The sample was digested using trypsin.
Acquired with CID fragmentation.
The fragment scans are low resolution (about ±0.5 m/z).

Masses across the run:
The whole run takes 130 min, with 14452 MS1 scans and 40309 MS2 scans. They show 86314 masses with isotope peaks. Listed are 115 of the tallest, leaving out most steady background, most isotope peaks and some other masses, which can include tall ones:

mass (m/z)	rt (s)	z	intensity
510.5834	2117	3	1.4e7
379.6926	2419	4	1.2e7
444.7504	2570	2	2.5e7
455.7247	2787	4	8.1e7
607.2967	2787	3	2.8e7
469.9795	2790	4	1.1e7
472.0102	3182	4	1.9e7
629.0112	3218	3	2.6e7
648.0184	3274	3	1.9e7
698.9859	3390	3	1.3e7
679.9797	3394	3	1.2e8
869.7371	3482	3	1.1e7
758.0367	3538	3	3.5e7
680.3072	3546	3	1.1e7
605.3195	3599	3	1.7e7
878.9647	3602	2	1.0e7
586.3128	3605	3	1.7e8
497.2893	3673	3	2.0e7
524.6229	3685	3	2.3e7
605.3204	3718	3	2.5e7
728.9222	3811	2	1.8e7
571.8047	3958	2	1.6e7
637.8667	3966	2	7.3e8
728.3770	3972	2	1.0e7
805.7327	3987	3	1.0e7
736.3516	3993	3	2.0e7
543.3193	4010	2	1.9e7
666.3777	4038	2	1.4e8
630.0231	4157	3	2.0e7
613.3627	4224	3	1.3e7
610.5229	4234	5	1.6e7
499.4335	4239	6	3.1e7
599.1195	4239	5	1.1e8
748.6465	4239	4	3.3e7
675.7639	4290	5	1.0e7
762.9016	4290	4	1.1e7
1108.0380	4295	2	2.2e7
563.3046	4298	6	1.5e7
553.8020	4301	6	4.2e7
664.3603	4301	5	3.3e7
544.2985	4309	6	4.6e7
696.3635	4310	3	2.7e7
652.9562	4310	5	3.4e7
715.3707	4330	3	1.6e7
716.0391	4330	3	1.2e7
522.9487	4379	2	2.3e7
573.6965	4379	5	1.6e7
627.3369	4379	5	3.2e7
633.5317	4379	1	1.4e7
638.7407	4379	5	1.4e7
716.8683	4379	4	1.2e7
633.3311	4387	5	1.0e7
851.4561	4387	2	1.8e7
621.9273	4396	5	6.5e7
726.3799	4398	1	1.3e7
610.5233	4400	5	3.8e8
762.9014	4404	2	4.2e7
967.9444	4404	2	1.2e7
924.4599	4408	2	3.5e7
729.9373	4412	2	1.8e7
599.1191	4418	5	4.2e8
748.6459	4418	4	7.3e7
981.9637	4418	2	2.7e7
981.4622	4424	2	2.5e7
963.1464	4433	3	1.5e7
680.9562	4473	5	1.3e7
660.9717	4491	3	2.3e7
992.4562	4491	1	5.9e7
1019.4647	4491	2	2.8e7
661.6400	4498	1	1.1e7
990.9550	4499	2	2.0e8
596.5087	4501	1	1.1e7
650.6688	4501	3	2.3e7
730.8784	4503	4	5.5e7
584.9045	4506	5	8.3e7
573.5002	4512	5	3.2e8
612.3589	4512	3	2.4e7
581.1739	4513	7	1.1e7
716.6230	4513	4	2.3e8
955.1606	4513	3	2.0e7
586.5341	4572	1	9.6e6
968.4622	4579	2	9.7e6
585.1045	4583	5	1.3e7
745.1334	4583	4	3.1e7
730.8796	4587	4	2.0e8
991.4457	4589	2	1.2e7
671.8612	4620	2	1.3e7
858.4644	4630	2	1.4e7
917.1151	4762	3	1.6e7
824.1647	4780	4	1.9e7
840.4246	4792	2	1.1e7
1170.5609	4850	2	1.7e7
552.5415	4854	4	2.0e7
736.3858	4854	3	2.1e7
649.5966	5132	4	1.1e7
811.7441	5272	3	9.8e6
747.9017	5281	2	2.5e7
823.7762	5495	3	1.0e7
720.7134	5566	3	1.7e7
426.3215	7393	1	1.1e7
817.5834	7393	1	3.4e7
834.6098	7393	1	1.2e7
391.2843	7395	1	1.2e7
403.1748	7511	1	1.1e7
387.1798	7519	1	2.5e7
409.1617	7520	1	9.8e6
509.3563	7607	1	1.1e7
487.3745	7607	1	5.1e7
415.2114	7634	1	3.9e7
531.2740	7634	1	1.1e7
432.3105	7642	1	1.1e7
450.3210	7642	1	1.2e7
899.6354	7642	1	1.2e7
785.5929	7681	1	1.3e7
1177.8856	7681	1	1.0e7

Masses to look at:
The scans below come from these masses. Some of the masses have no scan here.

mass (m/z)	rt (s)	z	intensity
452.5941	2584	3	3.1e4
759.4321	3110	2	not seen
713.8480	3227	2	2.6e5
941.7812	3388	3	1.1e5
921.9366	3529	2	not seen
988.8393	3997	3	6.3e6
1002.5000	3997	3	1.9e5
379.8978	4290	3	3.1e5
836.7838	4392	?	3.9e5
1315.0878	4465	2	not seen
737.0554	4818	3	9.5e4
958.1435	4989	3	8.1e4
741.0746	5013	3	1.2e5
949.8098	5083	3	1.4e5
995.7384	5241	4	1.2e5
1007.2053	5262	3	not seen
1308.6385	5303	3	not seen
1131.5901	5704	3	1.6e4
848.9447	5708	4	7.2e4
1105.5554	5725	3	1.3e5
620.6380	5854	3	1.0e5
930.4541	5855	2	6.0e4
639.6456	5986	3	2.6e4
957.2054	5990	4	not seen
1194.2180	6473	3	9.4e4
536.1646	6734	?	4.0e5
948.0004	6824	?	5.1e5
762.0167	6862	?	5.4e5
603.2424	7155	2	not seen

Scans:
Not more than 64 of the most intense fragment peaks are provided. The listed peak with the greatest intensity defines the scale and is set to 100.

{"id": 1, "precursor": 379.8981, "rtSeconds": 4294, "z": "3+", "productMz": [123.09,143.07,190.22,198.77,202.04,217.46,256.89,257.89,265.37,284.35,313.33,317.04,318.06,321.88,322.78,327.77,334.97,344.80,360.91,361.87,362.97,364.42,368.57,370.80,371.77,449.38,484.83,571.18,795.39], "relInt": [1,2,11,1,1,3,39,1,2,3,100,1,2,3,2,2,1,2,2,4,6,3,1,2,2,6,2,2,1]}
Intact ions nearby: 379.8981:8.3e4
Identified fragments: [(256.89, "b5++"), (313.33, "b6++"), (361.87, "b7++")]
ID: GFPLPLPAGIR
Est. probability: 55%

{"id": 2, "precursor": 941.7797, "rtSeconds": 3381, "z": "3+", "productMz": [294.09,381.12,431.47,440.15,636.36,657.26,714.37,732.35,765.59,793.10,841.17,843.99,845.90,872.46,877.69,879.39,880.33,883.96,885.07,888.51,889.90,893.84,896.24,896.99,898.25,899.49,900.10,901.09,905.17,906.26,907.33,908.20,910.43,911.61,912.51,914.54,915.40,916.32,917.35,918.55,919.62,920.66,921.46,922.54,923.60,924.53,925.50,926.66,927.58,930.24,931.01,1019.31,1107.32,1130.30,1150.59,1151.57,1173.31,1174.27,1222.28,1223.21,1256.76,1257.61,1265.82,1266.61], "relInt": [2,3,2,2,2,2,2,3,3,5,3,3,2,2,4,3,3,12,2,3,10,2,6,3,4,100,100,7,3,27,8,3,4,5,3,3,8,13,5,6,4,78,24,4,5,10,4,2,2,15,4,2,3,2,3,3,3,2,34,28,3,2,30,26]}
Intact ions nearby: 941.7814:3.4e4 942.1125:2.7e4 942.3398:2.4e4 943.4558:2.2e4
Identified fragments: [(294.09, "b2"), (381.12, "b3"), (636.36, "y5"), (879.39, "y7"), (880.33, "y14++"), (883.96, "b23+++ or y23-H2O+++"), (889.90, "y23+++"), (906.26, "b16-H2O++"), (915.40, "b16++"), (1130.30, "y19++"), (1222.28, "y21++"), (1265.82, "y22++")]
ID: (+57.02)-VHSPSGALEEC(+57.02)YVTEIDQDKYAVR
Est. probability: 25%
Not ruled out: VH(+57.02)SPSGALEEC(+57.02)YVTEIDQDKYAVR (10%)

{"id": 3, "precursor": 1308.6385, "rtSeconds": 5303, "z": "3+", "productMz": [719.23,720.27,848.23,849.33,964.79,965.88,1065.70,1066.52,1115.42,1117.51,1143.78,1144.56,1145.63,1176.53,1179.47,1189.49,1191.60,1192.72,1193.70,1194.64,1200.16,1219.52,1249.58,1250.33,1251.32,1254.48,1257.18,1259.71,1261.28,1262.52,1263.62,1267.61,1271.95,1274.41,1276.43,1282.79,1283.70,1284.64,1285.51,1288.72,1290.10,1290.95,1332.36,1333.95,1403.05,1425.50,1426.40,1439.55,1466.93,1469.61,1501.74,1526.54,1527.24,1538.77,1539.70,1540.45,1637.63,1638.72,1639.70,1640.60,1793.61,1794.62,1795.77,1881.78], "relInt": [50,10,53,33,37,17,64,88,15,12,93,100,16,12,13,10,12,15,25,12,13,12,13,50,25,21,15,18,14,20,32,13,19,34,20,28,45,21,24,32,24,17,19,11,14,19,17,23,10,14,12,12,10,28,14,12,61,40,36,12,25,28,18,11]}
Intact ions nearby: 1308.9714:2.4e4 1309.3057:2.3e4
Identified fragments: [(719.23, "y6"), (720.27, "y6 isotope"), (848.23, "y7"), (849.33, "y7 isotope"), (1065.70, "y20++"), (1115.42, "y21++"), (1117.51, "y10"), (1143.78, "y22++"), (1191.60, "b12"), (1249.58, "y24++"), (1262.52, "b13"), (1425.50, "b14"), (1426.40, "b14 isotope"), (1501.74, "y14 or y29++"), (1637.63, "b16 or y32++"), (1793.61, "b18"), (1794.62, "b18 isotope")]
ID: ALC(+57.02)GFTEAAAQAAYLVGVSDPNSQAGQQGLVEPTQFAR as its M+1 isotope
Est. probability: 35%
Not ruled out: ALC(+57.02)GFTEAAAQ(+0.98)AAYLVGVSDPNSQAGQQGLVEPTQFAR (20%); ALC(+57.02)GFTEAAAQAAYLVGVSDPN(+0.98)SQAGQQGLVEPTQFAR (10%); ALC(+57.02)GFTEAAAQAAYLVGVSDPNSQ(+0.98)AGQQGLVEPTQFAR (10%)

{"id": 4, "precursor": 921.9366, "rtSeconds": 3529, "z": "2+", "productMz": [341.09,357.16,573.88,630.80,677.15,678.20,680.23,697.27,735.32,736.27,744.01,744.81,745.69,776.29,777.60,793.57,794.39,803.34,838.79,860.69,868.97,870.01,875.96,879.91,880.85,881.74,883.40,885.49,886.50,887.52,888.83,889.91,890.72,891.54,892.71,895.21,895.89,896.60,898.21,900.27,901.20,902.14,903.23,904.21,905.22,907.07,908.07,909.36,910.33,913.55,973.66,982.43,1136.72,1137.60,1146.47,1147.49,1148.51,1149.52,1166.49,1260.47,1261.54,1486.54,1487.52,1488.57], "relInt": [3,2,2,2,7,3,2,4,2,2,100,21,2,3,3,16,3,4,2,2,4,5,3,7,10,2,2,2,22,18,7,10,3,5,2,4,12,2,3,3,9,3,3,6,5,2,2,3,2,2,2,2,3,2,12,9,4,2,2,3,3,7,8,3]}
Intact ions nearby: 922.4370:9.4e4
Identified fragments: [(357.16, "b3"), (630.80, "y10++"), (677.15, "y5"), (678.20, "y5 isotope"), (680.23, "b6-NH3"), (697.27, "b6"), (744.01, "y12++"), (793.57, "y13++"), (1146.47, "y9"), (1147.49, "y9 isotope"), (1166.49, "b10"), (1260.47, "y10"), (1486.54, "y12"), (1487.52, "y12 isotope")]
ID: WAVPENPC(+57.02)LVNEC(+57.02)VR
Est. probability: 99%

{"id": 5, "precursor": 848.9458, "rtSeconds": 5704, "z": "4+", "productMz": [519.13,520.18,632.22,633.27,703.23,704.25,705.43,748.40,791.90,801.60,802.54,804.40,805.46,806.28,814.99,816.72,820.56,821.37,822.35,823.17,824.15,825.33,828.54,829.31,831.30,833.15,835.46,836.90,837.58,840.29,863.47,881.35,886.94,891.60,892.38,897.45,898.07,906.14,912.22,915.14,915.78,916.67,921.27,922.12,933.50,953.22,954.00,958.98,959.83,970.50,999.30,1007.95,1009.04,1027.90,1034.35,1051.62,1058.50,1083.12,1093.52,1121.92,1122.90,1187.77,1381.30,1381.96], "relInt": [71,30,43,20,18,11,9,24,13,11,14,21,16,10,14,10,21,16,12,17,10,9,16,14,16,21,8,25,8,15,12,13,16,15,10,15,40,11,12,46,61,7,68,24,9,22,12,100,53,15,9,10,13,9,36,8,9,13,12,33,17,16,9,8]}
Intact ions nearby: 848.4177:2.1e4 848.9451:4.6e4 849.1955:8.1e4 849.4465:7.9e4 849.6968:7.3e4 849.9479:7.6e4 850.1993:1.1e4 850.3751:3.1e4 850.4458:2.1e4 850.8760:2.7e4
Identified fragments: [(519.13, "y5"), (520.18, "y5 isotope"), (632.22, "y6"), (633.27, "y6 isotope"), (703.23, "y7"), (801.60, "b13++"), (804.40, "y8"), (921.27, "b25+++"), (933.50, "y9"), (958.98, "b26+++"), (1007.95, "b17++"), (1121.92, "b20++"), (1381.30, "b25++")]
ID: FVSELWKDVDRIIGLDQVAGMSETALPGAFK
Est. probability: 99%

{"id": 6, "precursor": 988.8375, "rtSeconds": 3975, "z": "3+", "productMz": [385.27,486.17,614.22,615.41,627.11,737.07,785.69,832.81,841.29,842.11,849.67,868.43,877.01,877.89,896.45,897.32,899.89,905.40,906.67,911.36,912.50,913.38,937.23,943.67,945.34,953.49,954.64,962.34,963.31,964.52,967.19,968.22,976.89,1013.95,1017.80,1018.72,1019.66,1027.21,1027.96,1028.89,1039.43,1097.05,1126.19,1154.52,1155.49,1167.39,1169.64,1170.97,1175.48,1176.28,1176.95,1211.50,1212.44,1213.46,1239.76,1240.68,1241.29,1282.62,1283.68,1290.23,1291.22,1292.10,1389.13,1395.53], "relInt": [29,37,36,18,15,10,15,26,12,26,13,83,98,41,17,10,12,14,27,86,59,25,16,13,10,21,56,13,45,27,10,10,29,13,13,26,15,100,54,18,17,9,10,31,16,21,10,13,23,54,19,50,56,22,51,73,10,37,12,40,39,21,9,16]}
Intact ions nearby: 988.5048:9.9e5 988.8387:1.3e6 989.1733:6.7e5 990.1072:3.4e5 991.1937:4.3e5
Identified fragments: [(385.27, "y3"), (486.17, "y4"), (614.22, "y5"), (615.41, "y5 isotope"), (627.11, "b6"), (841.29, "b16++"), (877.01, "b17++"), (896.45, "b18-H2O++"), (905.40, "b18++"), (911.36, "y8"), (912.50, "y8 isotope"), (963.31, "b19++"), (1027.21, "b20++"), (1039.43, "y9"), (1126.19, "b22++"), (1154.52, "y10"), (1155.49, "y10 isotope"), (1175.48, "b23++"), (1211.50, "y11"), (1239.76, "b24++"), (1282.62, "y12"), (1283.68, "y12 isotope"), (1290.23, "b25++"), (1395.53, "y13 or b27++")]
ID: FGGEHVPNSPFQVTALAGDQPTVQTPLR as its M+1 isotope
Est. probability: 90%

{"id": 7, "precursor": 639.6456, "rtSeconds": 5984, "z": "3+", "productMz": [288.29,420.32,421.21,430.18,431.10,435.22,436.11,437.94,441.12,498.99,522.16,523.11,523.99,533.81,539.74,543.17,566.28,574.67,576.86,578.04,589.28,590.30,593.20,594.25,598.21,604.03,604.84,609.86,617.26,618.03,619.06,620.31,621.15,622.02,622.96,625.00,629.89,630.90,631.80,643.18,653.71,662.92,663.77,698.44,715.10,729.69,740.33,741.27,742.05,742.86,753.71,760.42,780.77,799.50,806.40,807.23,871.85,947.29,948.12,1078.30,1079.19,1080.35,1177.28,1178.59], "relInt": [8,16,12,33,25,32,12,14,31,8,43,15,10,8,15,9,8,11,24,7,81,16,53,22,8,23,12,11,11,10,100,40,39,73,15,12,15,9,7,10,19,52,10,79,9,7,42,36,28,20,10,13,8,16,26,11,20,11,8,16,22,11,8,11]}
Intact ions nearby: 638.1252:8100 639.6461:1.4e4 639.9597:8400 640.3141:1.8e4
Identified fragments: [(288.29, "y2"), (420.32, "y7++"), (435.22, "y3"), (436.11, "y3 isotope"), (522.16, "y4"), (523.11, "y4 isotope"), (539.74, "b9++"), (543.17, "b5-H2O"), (589.28, "b10++"), (593.20, "y5"), (594.25, "y5 isotope"), (653.71, "b11-H2O++"), (662.92, "b11++"), (698.44, "b12++"), (740.33, "y6"), (806.40, "b14-H2O++"), (871.85, "b15++"), (947.29, "b8"), (948.12, "b8 isotope"), (1078.30, "b9"), (1177.28, "b10")]
ID: FGVEQDVD(+57.02)MVFASFIR
Est. probability: 20%
Not ruled out: FGVEQD(+57.02)VDMVFASFIR (20%); (+57.02)-FGVEQDVDMVFASFIR (15%); FGVE(+57.02)QDVDMVFASFIR (5%)

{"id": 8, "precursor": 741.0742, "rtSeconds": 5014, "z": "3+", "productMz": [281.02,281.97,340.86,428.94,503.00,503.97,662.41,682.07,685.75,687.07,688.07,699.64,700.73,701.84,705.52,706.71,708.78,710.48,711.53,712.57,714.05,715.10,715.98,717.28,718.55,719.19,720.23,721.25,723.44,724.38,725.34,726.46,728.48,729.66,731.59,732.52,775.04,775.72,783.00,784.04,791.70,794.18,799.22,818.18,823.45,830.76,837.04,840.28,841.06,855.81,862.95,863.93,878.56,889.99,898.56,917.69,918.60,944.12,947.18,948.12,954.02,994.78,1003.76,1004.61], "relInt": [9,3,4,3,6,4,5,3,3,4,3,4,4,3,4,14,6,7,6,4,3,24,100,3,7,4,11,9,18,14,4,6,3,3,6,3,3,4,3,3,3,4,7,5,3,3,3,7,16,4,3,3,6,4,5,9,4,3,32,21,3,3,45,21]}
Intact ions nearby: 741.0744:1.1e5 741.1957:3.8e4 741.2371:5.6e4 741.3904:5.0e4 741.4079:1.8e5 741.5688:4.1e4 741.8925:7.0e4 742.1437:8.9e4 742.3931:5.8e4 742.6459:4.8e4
Identified fragments: [(889.99, "y14++"), (947.18, "y15++"), (1003.76, "y16++")]
ID: SKINVNEIFYDLVRQINR
Est. probability: 90%

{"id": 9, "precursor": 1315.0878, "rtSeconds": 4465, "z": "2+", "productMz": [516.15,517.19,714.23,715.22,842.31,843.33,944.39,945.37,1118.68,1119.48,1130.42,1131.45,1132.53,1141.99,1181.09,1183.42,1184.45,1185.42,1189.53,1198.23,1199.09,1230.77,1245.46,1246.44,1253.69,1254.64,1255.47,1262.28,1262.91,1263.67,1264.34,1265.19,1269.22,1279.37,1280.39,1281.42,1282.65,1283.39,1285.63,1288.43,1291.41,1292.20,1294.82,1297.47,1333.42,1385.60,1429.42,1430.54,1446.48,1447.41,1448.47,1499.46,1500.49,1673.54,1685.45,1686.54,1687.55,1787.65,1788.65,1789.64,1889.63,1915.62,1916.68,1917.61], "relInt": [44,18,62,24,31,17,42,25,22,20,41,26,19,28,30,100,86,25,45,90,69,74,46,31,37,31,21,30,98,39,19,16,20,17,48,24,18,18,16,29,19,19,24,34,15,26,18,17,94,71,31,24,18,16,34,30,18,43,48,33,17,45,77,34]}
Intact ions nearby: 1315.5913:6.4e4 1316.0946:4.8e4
Identified fragments: [(516.15, "y5"), (517.19, "y5 isotope"), (714.23, "y7"), (715.22, "y7 isotope"), (842.31, "y8"), (843.33, "y8 isotope"), (944.39, "b8"), (945.37, "b8 isotope"), (1130.42, "b9"), (1131.45, "b9 isotope"), (1183.42, "y11"), (1184.45, "y11 isotope"), (1245.46, "b10"), (1246.44, "b10 isotope"), (1297.47, "y12"), (1429.42, "b12-NH3"), (1430.54, "b12-NH3 isotope"), (1446.48, "b12"), (1447.41, "b12 isotope"), (1499.46, "y14"), (1500.49, "y14 isotope"), (1685.45, "y15"), (1686.54, "y15 isotope"), (1787.65, "b15"), (1788.65, "b15 isotope"), (1889.63, "y17"), (1915.62, "b16")]
ID: FTDKFTGFWDSNPEDQPTPAIES
Est. probability: 99%

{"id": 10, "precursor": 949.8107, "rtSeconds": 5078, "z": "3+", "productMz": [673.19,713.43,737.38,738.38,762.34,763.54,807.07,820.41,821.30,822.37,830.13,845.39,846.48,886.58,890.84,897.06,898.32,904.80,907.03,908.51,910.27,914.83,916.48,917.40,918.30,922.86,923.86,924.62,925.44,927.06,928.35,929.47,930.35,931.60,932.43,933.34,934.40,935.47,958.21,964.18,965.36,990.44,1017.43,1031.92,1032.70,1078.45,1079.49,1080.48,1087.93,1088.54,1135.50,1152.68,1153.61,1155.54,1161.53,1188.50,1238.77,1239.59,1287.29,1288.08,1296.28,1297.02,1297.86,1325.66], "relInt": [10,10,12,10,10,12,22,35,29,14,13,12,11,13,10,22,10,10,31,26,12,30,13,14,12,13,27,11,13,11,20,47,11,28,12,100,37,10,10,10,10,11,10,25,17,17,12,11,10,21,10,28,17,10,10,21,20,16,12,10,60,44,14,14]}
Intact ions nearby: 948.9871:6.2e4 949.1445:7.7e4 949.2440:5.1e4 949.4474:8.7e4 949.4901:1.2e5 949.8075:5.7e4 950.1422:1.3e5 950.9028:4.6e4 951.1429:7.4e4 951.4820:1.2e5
Identified fragments: [(673.19, "b6"), (762.34, "y14++"), (820.41, "y15++"), (933.34, "b8"), (934.40, "b8 isotope"), (958.21, "y17++"), (1152.68, "y20++"), (1155.54, "y11"), (1238.77, "y22++"), (1296.28, "y23++")]
ID: (+57.02)-AQDTAELFFEDVRLPANALLGEENK
Est. probability: 30%

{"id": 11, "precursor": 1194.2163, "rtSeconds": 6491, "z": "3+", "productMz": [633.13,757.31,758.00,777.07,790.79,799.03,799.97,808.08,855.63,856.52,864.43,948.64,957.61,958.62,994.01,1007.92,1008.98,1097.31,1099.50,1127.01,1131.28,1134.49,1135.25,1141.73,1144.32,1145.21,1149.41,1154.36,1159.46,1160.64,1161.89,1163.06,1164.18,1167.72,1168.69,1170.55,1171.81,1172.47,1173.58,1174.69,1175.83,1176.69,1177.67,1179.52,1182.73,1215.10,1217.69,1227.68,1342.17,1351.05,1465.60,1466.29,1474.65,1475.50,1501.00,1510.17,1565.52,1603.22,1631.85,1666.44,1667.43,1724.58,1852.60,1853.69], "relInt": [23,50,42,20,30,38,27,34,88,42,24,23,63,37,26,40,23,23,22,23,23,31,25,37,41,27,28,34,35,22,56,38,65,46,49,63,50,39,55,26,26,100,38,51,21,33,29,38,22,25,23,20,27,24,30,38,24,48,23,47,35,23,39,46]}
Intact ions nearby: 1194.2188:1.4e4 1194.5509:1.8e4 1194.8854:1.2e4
Identified fragments: [(633.13, "y7"), (757.31, "b13++"), (808.08, "b14++"), (864.43, "b15++"), (948.64, "b16-H2O++"), (957.61, "b16++"), (1007.92, "b17++"), (1134.49, "y12"), (1159.46, "b20++"), (1171.81, "b10"), (1465.60, "b26-H2O++"), (1474.65, "b26++"), (1510.17, "b27++"), (1603.22, "b29++"), (1631.85, "b30++"), (1724.58, "y32-H2O++ or b32++")]
ID: DSTLIMQLLRDNLTLWTSDTQ(+0.98)GDEAEAGEGGEN
Est. probability: 65%
Not ruled out: DSTLIMQLLRDNLTLWTSDTQGDEAEAGEGGEN as its M+1 isotope (10%)

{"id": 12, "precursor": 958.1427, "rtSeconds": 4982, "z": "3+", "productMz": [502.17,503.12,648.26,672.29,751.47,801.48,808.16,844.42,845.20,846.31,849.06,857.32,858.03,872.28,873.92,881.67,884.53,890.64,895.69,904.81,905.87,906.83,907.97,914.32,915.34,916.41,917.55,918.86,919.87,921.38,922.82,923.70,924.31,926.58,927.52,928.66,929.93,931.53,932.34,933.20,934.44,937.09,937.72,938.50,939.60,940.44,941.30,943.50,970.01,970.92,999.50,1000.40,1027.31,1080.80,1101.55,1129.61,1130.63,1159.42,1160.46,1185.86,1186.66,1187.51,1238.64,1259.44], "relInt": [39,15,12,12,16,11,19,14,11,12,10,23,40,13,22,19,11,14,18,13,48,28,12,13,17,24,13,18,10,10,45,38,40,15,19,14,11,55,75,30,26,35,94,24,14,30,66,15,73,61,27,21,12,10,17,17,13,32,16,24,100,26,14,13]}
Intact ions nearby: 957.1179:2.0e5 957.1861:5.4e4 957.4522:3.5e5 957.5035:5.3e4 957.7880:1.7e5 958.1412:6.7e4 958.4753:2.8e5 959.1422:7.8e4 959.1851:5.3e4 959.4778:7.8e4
Identified fragments: [(502.17, "y4"), (503.12, "y4 isotope"), (672.29, "y6"), (751.47, "b14++"), (801.48, "y7"), (808.16, "b15++"), (857.32, "b16++"), (872.28, "b7-H2O"), (937.72, "b17++"), (999.50, "y9"), (1000.40, "y9 isotope"), (1129.61, "b21++"), (1159.42, "y10"), (1160.46, "y10 isotope")]
ID: GHAQYFWGEGAALLLVC(+57.02)PTEGLPETR
Est. probability: 90%

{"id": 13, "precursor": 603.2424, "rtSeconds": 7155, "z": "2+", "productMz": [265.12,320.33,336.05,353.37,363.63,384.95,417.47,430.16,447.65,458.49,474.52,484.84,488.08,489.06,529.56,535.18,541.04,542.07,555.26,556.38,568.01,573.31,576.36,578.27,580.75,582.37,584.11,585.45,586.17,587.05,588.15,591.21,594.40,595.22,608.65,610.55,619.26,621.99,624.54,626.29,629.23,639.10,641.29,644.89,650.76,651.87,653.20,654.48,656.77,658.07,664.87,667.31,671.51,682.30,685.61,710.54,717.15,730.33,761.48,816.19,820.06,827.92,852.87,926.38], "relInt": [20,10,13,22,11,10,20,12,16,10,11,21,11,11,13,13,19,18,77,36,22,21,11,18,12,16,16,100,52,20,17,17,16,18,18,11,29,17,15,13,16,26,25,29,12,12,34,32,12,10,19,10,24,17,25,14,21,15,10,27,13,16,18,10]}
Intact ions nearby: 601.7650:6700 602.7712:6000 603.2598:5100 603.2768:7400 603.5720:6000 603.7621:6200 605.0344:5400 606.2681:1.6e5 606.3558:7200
Identified fragments: none
ID: none found

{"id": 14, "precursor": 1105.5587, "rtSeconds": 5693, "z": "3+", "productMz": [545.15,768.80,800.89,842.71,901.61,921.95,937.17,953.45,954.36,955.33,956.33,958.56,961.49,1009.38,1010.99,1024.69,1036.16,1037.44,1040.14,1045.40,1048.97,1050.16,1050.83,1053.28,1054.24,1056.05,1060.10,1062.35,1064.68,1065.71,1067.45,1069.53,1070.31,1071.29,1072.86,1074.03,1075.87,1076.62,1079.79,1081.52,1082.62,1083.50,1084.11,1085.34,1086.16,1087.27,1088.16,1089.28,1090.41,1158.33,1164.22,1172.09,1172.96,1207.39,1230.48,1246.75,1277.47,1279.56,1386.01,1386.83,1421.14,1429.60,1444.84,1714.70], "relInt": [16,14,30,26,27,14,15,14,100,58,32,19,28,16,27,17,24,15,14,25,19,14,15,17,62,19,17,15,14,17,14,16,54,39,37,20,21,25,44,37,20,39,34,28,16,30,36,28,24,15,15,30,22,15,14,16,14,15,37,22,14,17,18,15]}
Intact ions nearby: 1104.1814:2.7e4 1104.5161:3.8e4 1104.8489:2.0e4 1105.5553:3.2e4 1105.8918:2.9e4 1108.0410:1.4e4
Identified fragments: [(545.15, "y5"), (800.89, "b16++"), (901.61, "y17++"), (937.17, "y18++"), (954.36, "y9"), (955.33, "y9 isotope"), (1010.99, "y19++"), (1024.69, "b10"), (1088.16, "b21++"), (1172.09, "b23-H2O++"), (1386.01, "b27++"), (1429.60, "b28++"), (1714.70, "y16 or b17")]
ID: TAPLLEAVDNLSAFASNPEFSSVPAQISPEGR
Est. probability: 75%

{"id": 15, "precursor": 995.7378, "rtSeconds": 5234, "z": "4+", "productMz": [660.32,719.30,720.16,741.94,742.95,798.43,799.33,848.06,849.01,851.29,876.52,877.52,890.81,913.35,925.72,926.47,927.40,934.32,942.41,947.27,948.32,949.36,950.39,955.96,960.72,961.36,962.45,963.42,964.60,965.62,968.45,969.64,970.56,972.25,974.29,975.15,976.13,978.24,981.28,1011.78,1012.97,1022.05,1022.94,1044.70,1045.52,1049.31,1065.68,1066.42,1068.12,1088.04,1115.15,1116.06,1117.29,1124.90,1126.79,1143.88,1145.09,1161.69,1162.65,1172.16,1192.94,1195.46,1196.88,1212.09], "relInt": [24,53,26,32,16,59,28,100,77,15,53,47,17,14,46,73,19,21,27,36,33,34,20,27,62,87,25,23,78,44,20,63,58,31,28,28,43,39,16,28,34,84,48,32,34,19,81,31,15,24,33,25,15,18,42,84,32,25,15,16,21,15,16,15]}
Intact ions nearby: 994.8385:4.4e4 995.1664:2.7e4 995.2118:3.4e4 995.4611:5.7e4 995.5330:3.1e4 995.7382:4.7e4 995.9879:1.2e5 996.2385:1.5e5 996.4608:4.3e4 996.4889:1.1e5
Identified fragments: none
ID: no confident match

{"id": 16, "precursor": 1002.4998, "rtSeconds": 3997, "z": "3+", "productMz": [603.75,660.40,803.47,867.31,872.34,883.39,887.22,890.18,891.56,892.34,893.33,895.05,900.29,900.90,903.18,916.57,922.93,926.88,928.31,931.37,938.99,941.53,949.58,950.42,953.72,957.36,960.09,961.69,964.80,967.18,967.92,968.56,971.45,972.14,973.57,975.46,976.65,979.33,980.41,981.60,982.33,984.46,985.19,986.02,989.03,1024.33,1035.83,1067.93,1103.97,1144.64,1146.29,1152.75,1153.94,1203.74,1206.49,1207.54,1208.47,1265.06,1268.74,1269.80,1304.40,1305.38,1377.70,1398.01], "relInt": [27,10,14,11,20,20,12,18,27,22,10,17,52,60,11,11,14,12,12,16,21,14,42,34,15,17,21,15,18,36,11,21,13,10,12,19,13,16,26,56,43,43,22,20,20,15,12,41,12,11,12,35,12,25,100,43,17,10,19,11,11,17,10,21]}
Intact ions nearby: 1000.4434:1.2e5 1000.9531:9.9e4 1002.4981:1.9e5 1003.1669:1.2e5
Identified fragments: [(660.40, "y13++"), (803.47, "y16++"), (867.31, "y17++"), (872.34, "b9"), (900.90, "b18++"), (903.18, "y18++"), (960.09, "y19++"), (980.41, "y10"), (1067.93, "y21++"), (1152.75, "y23++"), (1206.49, "y12"), (1207.54, "y12 isotope"), (1265.06, "b25++"), (1268.74, "y25++"), (1304.40, "y26++")]
ID: VLGEAMTGISQNAKN(+0.98)GNLPEFGDAIATASK
Est. probability: 65%
Not ruled out: VLGEAMTGISQNAKNGN(+0.98)LPEFGDAIATASK (20%)

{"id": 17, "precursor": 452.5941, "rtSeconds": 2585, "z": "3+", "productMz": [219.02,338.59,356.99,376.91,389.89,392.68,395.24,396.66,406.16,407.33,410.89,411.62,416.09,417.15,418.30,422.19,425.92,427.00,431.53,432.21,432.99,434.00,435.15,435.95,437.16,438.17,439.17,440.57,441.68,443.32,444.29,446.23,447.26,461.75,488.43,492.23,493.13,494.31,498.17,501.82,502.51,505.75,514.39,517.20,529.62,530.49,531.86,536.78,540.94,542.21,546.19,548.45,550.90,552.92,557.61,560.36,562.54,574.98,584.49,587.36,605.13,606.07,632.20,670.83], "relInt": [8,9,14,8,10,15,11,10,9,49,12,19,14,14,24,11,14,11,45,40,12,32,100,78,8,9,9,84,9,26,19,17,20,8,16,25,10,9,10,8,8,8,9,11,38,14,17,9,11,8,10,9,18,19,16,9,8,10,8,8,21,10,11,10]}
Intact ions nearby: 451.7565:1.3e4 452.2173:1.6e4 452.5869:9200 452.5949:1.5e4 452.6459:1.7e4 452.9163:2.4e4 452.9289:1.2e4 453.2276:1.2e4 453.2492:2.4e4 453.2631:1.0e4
Identified fragments: [(338.59, "b6++"), (492.23, "b4"), (493.13, "b4 isotope"), (605.13, "b5 or b10++")]
ID: HLQILAEFKEK
Est. probability: 85%

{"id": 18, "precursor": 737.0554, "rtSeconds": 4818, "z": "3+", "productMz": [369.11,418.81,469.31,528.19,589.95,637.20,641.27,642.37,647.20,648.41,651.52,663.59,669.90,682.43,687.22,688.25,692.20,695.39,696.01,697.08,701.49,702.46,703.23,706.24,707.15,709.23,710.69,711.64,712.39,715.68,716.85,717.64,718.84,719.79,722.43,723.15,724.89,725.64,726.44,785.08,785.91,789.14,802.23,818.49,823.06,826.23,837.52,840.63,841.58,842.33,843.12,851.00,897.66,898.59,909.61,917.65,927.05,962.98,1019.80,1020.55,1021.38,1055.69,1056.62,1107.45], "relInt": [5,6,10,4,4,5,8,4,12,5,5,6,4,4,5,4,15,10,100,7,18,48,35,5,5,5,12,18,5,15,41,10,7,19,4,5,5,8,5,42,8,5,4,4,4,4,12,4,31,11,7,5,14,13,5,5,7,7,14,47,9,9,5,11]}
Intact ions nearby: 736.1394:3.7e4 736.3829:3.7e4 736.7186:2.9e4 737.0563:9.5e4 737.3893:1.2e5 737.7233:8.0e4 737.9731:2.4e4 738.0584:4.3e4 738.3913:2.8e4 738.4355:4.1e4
Identified fragments: [(469.31, "y8++"), (528.19, "b5"), (641.27, "b6"), (647.20, "y11++"), (702.46, "y12-H2O++"), (711.64, "y12++"), (785.08, "y13++"), (818.49, "y7-H2O"), (841.58, "y14++"), (917.65, "b8"), (1019.80, "y17++"), (1055.69, "y18++")]
ID: VADELLFEELLTPEGAH(+57.02)IR
Est. probability: 50%
Not ruled out: VADELLFEELLTPE(+57.02)GAHIR (20%)

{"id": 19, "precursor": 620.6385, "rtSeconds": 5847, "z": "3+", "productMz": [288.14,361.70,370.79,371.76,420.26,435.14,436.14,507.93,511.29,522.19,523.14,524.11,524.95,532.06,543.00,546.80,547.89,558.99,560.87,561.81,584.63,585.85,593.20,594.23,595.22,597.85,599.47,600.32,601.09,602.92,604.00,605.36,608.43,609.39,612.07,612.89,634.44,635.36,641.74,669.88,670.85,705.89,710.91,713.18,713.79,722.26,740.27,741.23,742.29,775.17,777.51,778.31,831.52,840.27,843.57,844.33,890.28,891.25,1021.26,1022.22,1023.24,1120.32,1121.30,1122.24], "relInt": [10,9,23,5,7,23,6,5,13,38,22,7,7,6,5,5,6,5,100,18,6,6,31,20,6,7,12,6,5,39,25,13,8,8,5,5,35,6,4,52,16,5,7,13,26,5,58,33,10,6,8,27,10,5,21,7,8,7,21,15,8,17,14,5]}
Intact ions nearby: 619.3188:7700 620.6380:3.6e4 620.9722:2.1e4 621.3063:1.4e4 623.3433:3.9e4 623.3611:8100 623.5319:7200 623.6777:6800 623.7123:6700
Identified fragments: [(288.14, "y2"), (370.79, "y6++"), (420.26, "y7++"), (435.14, "y3"), (436.14, "y3 isotope"), (511.29, "b9++"), (522.19, "y4"), (560.87, "b10++"), (593.20, "y5"), (634.44, "b11++"), (669.88, "b12++"), (713.18, "b13++"), (722.26, "y6-H2O"), (740.27, "y6"), (741.23, "y6 isotope"), (775.17, "b7"), (843.57, "b15++"), (890.28, "b8"), (1021.26, "b9"), (1022.22, "b9 isotope"), (1120.32, "b10"), (1121.30, "b10 isotope")]
ID: FGVEQDVDMVFASFIR
Est. probability: 99%

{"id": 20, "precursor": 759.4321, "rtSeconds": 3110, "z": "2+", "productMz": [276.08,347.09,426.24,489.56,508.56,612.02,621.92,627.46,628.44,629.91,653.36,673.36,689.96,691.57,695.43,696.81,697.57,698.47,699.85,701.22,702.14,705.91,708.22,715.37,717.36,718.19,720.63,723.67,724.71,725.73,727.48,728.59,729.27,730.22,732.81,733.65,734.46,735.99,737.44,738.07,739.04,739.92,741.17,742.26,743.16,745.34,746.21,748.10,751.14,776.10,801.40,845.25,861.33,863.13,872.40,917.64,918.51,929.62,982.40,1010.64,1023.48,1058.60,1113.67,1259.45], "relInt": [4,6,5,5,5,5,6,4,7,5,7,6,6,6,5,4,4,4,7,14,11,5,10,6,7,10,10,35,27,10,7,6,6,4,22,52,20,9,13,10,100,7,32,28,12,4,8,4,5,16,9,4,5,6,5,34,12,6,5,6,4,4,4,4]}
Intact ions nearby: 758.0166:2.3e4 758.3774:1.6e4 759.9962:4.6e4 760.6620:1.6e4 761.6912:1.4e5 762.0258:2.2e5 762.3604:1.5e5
Identified fragments: [(276.08, "b2"), (347.09, "b3"), (621.92, "y11++"), (717.36, "b6"), (801.40, "y7"), (929.62, "y8"), (1058.60, "y9")]
ID: (+57.02)-FAALEKPTTLELK
Est. probability: 35%

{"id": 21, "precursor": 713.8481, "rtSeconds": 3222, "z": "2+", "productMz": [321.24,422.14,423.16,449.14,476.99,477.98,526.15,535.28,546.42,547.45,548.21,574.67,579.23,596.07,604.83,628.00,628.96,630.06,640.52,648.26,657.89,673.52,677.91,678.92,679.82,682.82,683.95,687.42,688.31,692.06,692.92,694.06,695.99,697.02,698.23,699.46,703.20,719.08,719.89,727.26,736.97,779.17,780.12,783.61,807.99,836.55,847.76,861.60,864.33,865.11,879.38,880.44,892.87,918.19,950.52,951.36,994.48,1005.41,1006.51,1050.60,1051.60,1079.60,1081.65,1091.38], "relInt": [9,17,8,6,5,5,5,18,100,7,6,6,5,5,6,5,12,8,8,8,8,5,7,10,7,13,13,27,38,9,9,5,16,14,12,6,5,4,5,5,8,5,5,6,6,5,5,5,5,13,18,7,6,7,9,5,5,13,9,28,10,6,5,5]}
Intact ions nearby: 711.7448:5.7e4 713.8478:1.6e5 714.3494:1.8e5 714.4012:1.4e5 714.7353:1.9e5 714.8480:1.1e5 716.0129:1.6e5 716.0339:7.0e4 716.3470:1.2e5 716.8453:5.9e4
Identified fragments: [(321.24, "y3"), (422.14, "y4"), (449.14, "a4"), (535.28, "y5"), (548.21, "b5"), (604.83, "y11++"), (648.26, "y6"), (779.17, "b7"), (864.33, "a8"), (879.38, "y8"), (880.44, "y8 isotope"), (950.52, "y9"), (951.36, "y9 isotope"), (1005.41, "b9"), (1006.51, "b9 isotope"), (1079.60, "y10")]
ID: FAEEAC(+57.02)ALLTSSK
Est. probability: 99%

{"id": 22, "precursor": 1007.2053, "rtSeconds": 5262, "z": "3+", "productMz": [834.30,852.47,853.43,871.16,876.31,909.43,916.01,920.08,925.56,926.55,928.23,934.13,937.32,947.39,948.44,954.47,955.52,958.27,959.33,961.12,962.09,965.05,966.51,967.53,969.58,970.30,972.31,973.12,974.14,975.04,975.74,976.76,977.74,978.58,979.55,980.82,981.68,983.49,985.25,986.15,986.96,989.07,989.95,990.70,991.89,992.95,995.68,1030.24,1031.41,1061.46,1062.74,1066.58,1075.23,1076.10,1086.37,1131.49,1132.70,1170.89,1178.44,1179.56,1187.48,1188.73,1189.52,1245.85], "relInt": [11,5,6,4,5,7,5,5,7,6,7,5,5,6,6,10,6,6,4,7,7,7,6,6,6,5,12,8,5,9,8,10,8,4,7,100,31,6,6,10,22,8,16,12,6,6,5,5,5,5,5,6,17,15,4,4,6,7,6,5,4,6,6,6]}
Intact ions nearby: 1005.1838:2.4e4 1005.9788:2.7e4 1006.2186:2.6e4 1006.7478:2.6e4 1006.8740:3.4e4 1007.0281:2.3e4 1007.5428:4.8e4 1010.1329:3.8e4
Identified fragments: [(989.95, "y19++"), (1075.23, "y21++")]
ID: SITDIINIGIGGSDLGPLM(+15.99)VTEALKPYSK as its M+1 isotope
Est. probability: 30%

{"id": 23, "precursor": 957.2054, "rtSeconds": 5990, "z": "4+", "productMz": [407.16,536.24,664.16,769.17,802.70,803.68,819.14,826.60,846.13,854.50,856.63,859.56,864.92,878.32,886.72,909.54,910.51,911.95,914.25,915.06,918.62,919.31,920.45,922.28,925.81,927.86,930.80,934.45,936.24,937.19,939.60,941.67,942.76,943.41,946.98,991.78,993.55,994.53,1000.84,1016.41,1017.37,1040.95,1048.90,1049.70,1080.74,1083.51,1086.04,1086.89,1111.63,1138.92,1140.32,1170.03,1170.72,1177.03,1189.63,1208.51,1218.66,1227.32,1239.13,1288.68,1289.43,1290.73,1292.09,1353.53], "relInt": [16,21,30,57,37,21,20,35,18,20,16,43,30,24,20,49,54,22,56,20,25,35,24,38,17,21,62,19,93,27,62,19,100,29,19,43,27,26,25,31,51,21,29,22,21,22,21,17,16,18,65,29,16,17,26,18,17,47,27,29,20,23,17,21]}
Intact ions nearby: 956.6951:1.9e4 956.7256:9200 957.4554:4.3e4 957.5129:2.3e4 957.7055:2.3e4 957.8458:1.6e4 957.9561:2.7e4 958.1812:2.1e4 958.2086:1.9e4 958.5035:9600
Identified fragments: [(407.16, "y3"), (536.24, "y4"), (878.32, "y7"), (993.55, "y8 or b10"), (1016.41, "b18++"), (1080.74, "b19-H2O++"), (1138.92, "b20++"), (1239.13, "b22++"), (1288.68, "b23++"), (1353.53, "b24++")]
ID: ATPPQIVN(+0.98)GNHYC(+57.02)GDYELFVEAVEQDTLQEFLK
Est. probability: 65%
Not ruled out: ATPPQIVNGN(+0.98)HYC(+57.02)GDYELFVEAVEQDTLQEFLK (15%); ATPPQ(+0.98)IVNGNHYC(+57.02)GDYELFVEAVEQDTLQEFLK (5%)

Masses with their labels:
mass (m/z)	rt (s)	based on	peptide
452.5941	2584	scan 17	HLQILAEFKEK
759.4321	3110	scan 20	(+57.02)-FAALEKPTTLELK (only a guess)
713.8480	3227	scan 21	FAEEAC(+57.02)ALLTSSK
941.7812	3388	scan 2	(+57.02)-VHSPSGALEEC(+57.02)YVTEIDQDKYAVR (only a guess)
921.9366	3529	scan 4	WAVPENPC(+57.02)LVNEC(+57.02)VR
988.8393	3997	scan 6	FGGEHVPNSPFQVTALAGDQPTVQTPLR as its M+1 isotope
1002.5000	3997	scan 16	VLGEAMTGISQNAKN(+0.98)GNLPEFGDAIATASK (site uncertain)
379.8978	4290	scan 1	GFPLPLPAGIR (uncertain)
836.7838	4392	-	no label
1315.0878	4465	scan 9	FTDKFTGFWDSNPEDQPTPAIES
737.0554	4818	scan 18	VADELLFEELLTPEGAH(+57.02)IR (uncertain)
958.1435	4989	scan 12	GHAQYFWGEGAALLLVC(+57.02)PTEGLPETR
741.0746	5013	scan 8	SKINVNEIFYDLVRQINR
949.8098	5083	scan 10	(+57.02)-AQDTAELFFEDVRLPANALLGEENK (only a guess)
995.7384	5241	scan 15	no label
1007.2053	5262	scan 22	SITDIINIGIGGSDLGPLM(+15.99)VTEALKPYSK as its M+1 isotope (only a guess)
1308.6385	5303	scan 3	ALC(+57.02)GFTEAAAQAAYLVGVSDPNSQAGQQGLVEPTQFAR as its M+1 isotope (only a guess)
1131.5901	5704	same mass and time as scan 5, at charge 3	FVSELWKDVDRIIGLDQVAGMSETALPGAFK
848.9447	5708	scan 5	FVSELWKDVDRIIGLDQVAGMSETALPGAFK
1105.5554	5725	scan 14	TAPLLEAVDNLSAFASNPEFSSVPAQISPEGR (uncertain)
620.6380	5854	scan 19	FGVEQDVDMVFASFIR
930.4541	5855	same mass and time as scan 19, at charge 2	FGVEQDVDMVFASFIR
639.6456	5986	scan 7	FGVEQDVD(+57.02)MVFASFIR (only a guess)
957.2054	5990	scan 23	ATPPQIVN(+0.98)GNHYC(+57.02)GDYELFVEAVEQDTLQEFLK (site uncertain)
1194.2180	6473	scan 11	DSTLIMQLLRDNLTLWTSDTQ(+0.98)GDEAEAGEGGEN (uncertain)
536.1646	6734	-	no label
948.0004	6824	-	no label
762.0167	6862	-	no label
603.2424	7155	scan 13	no label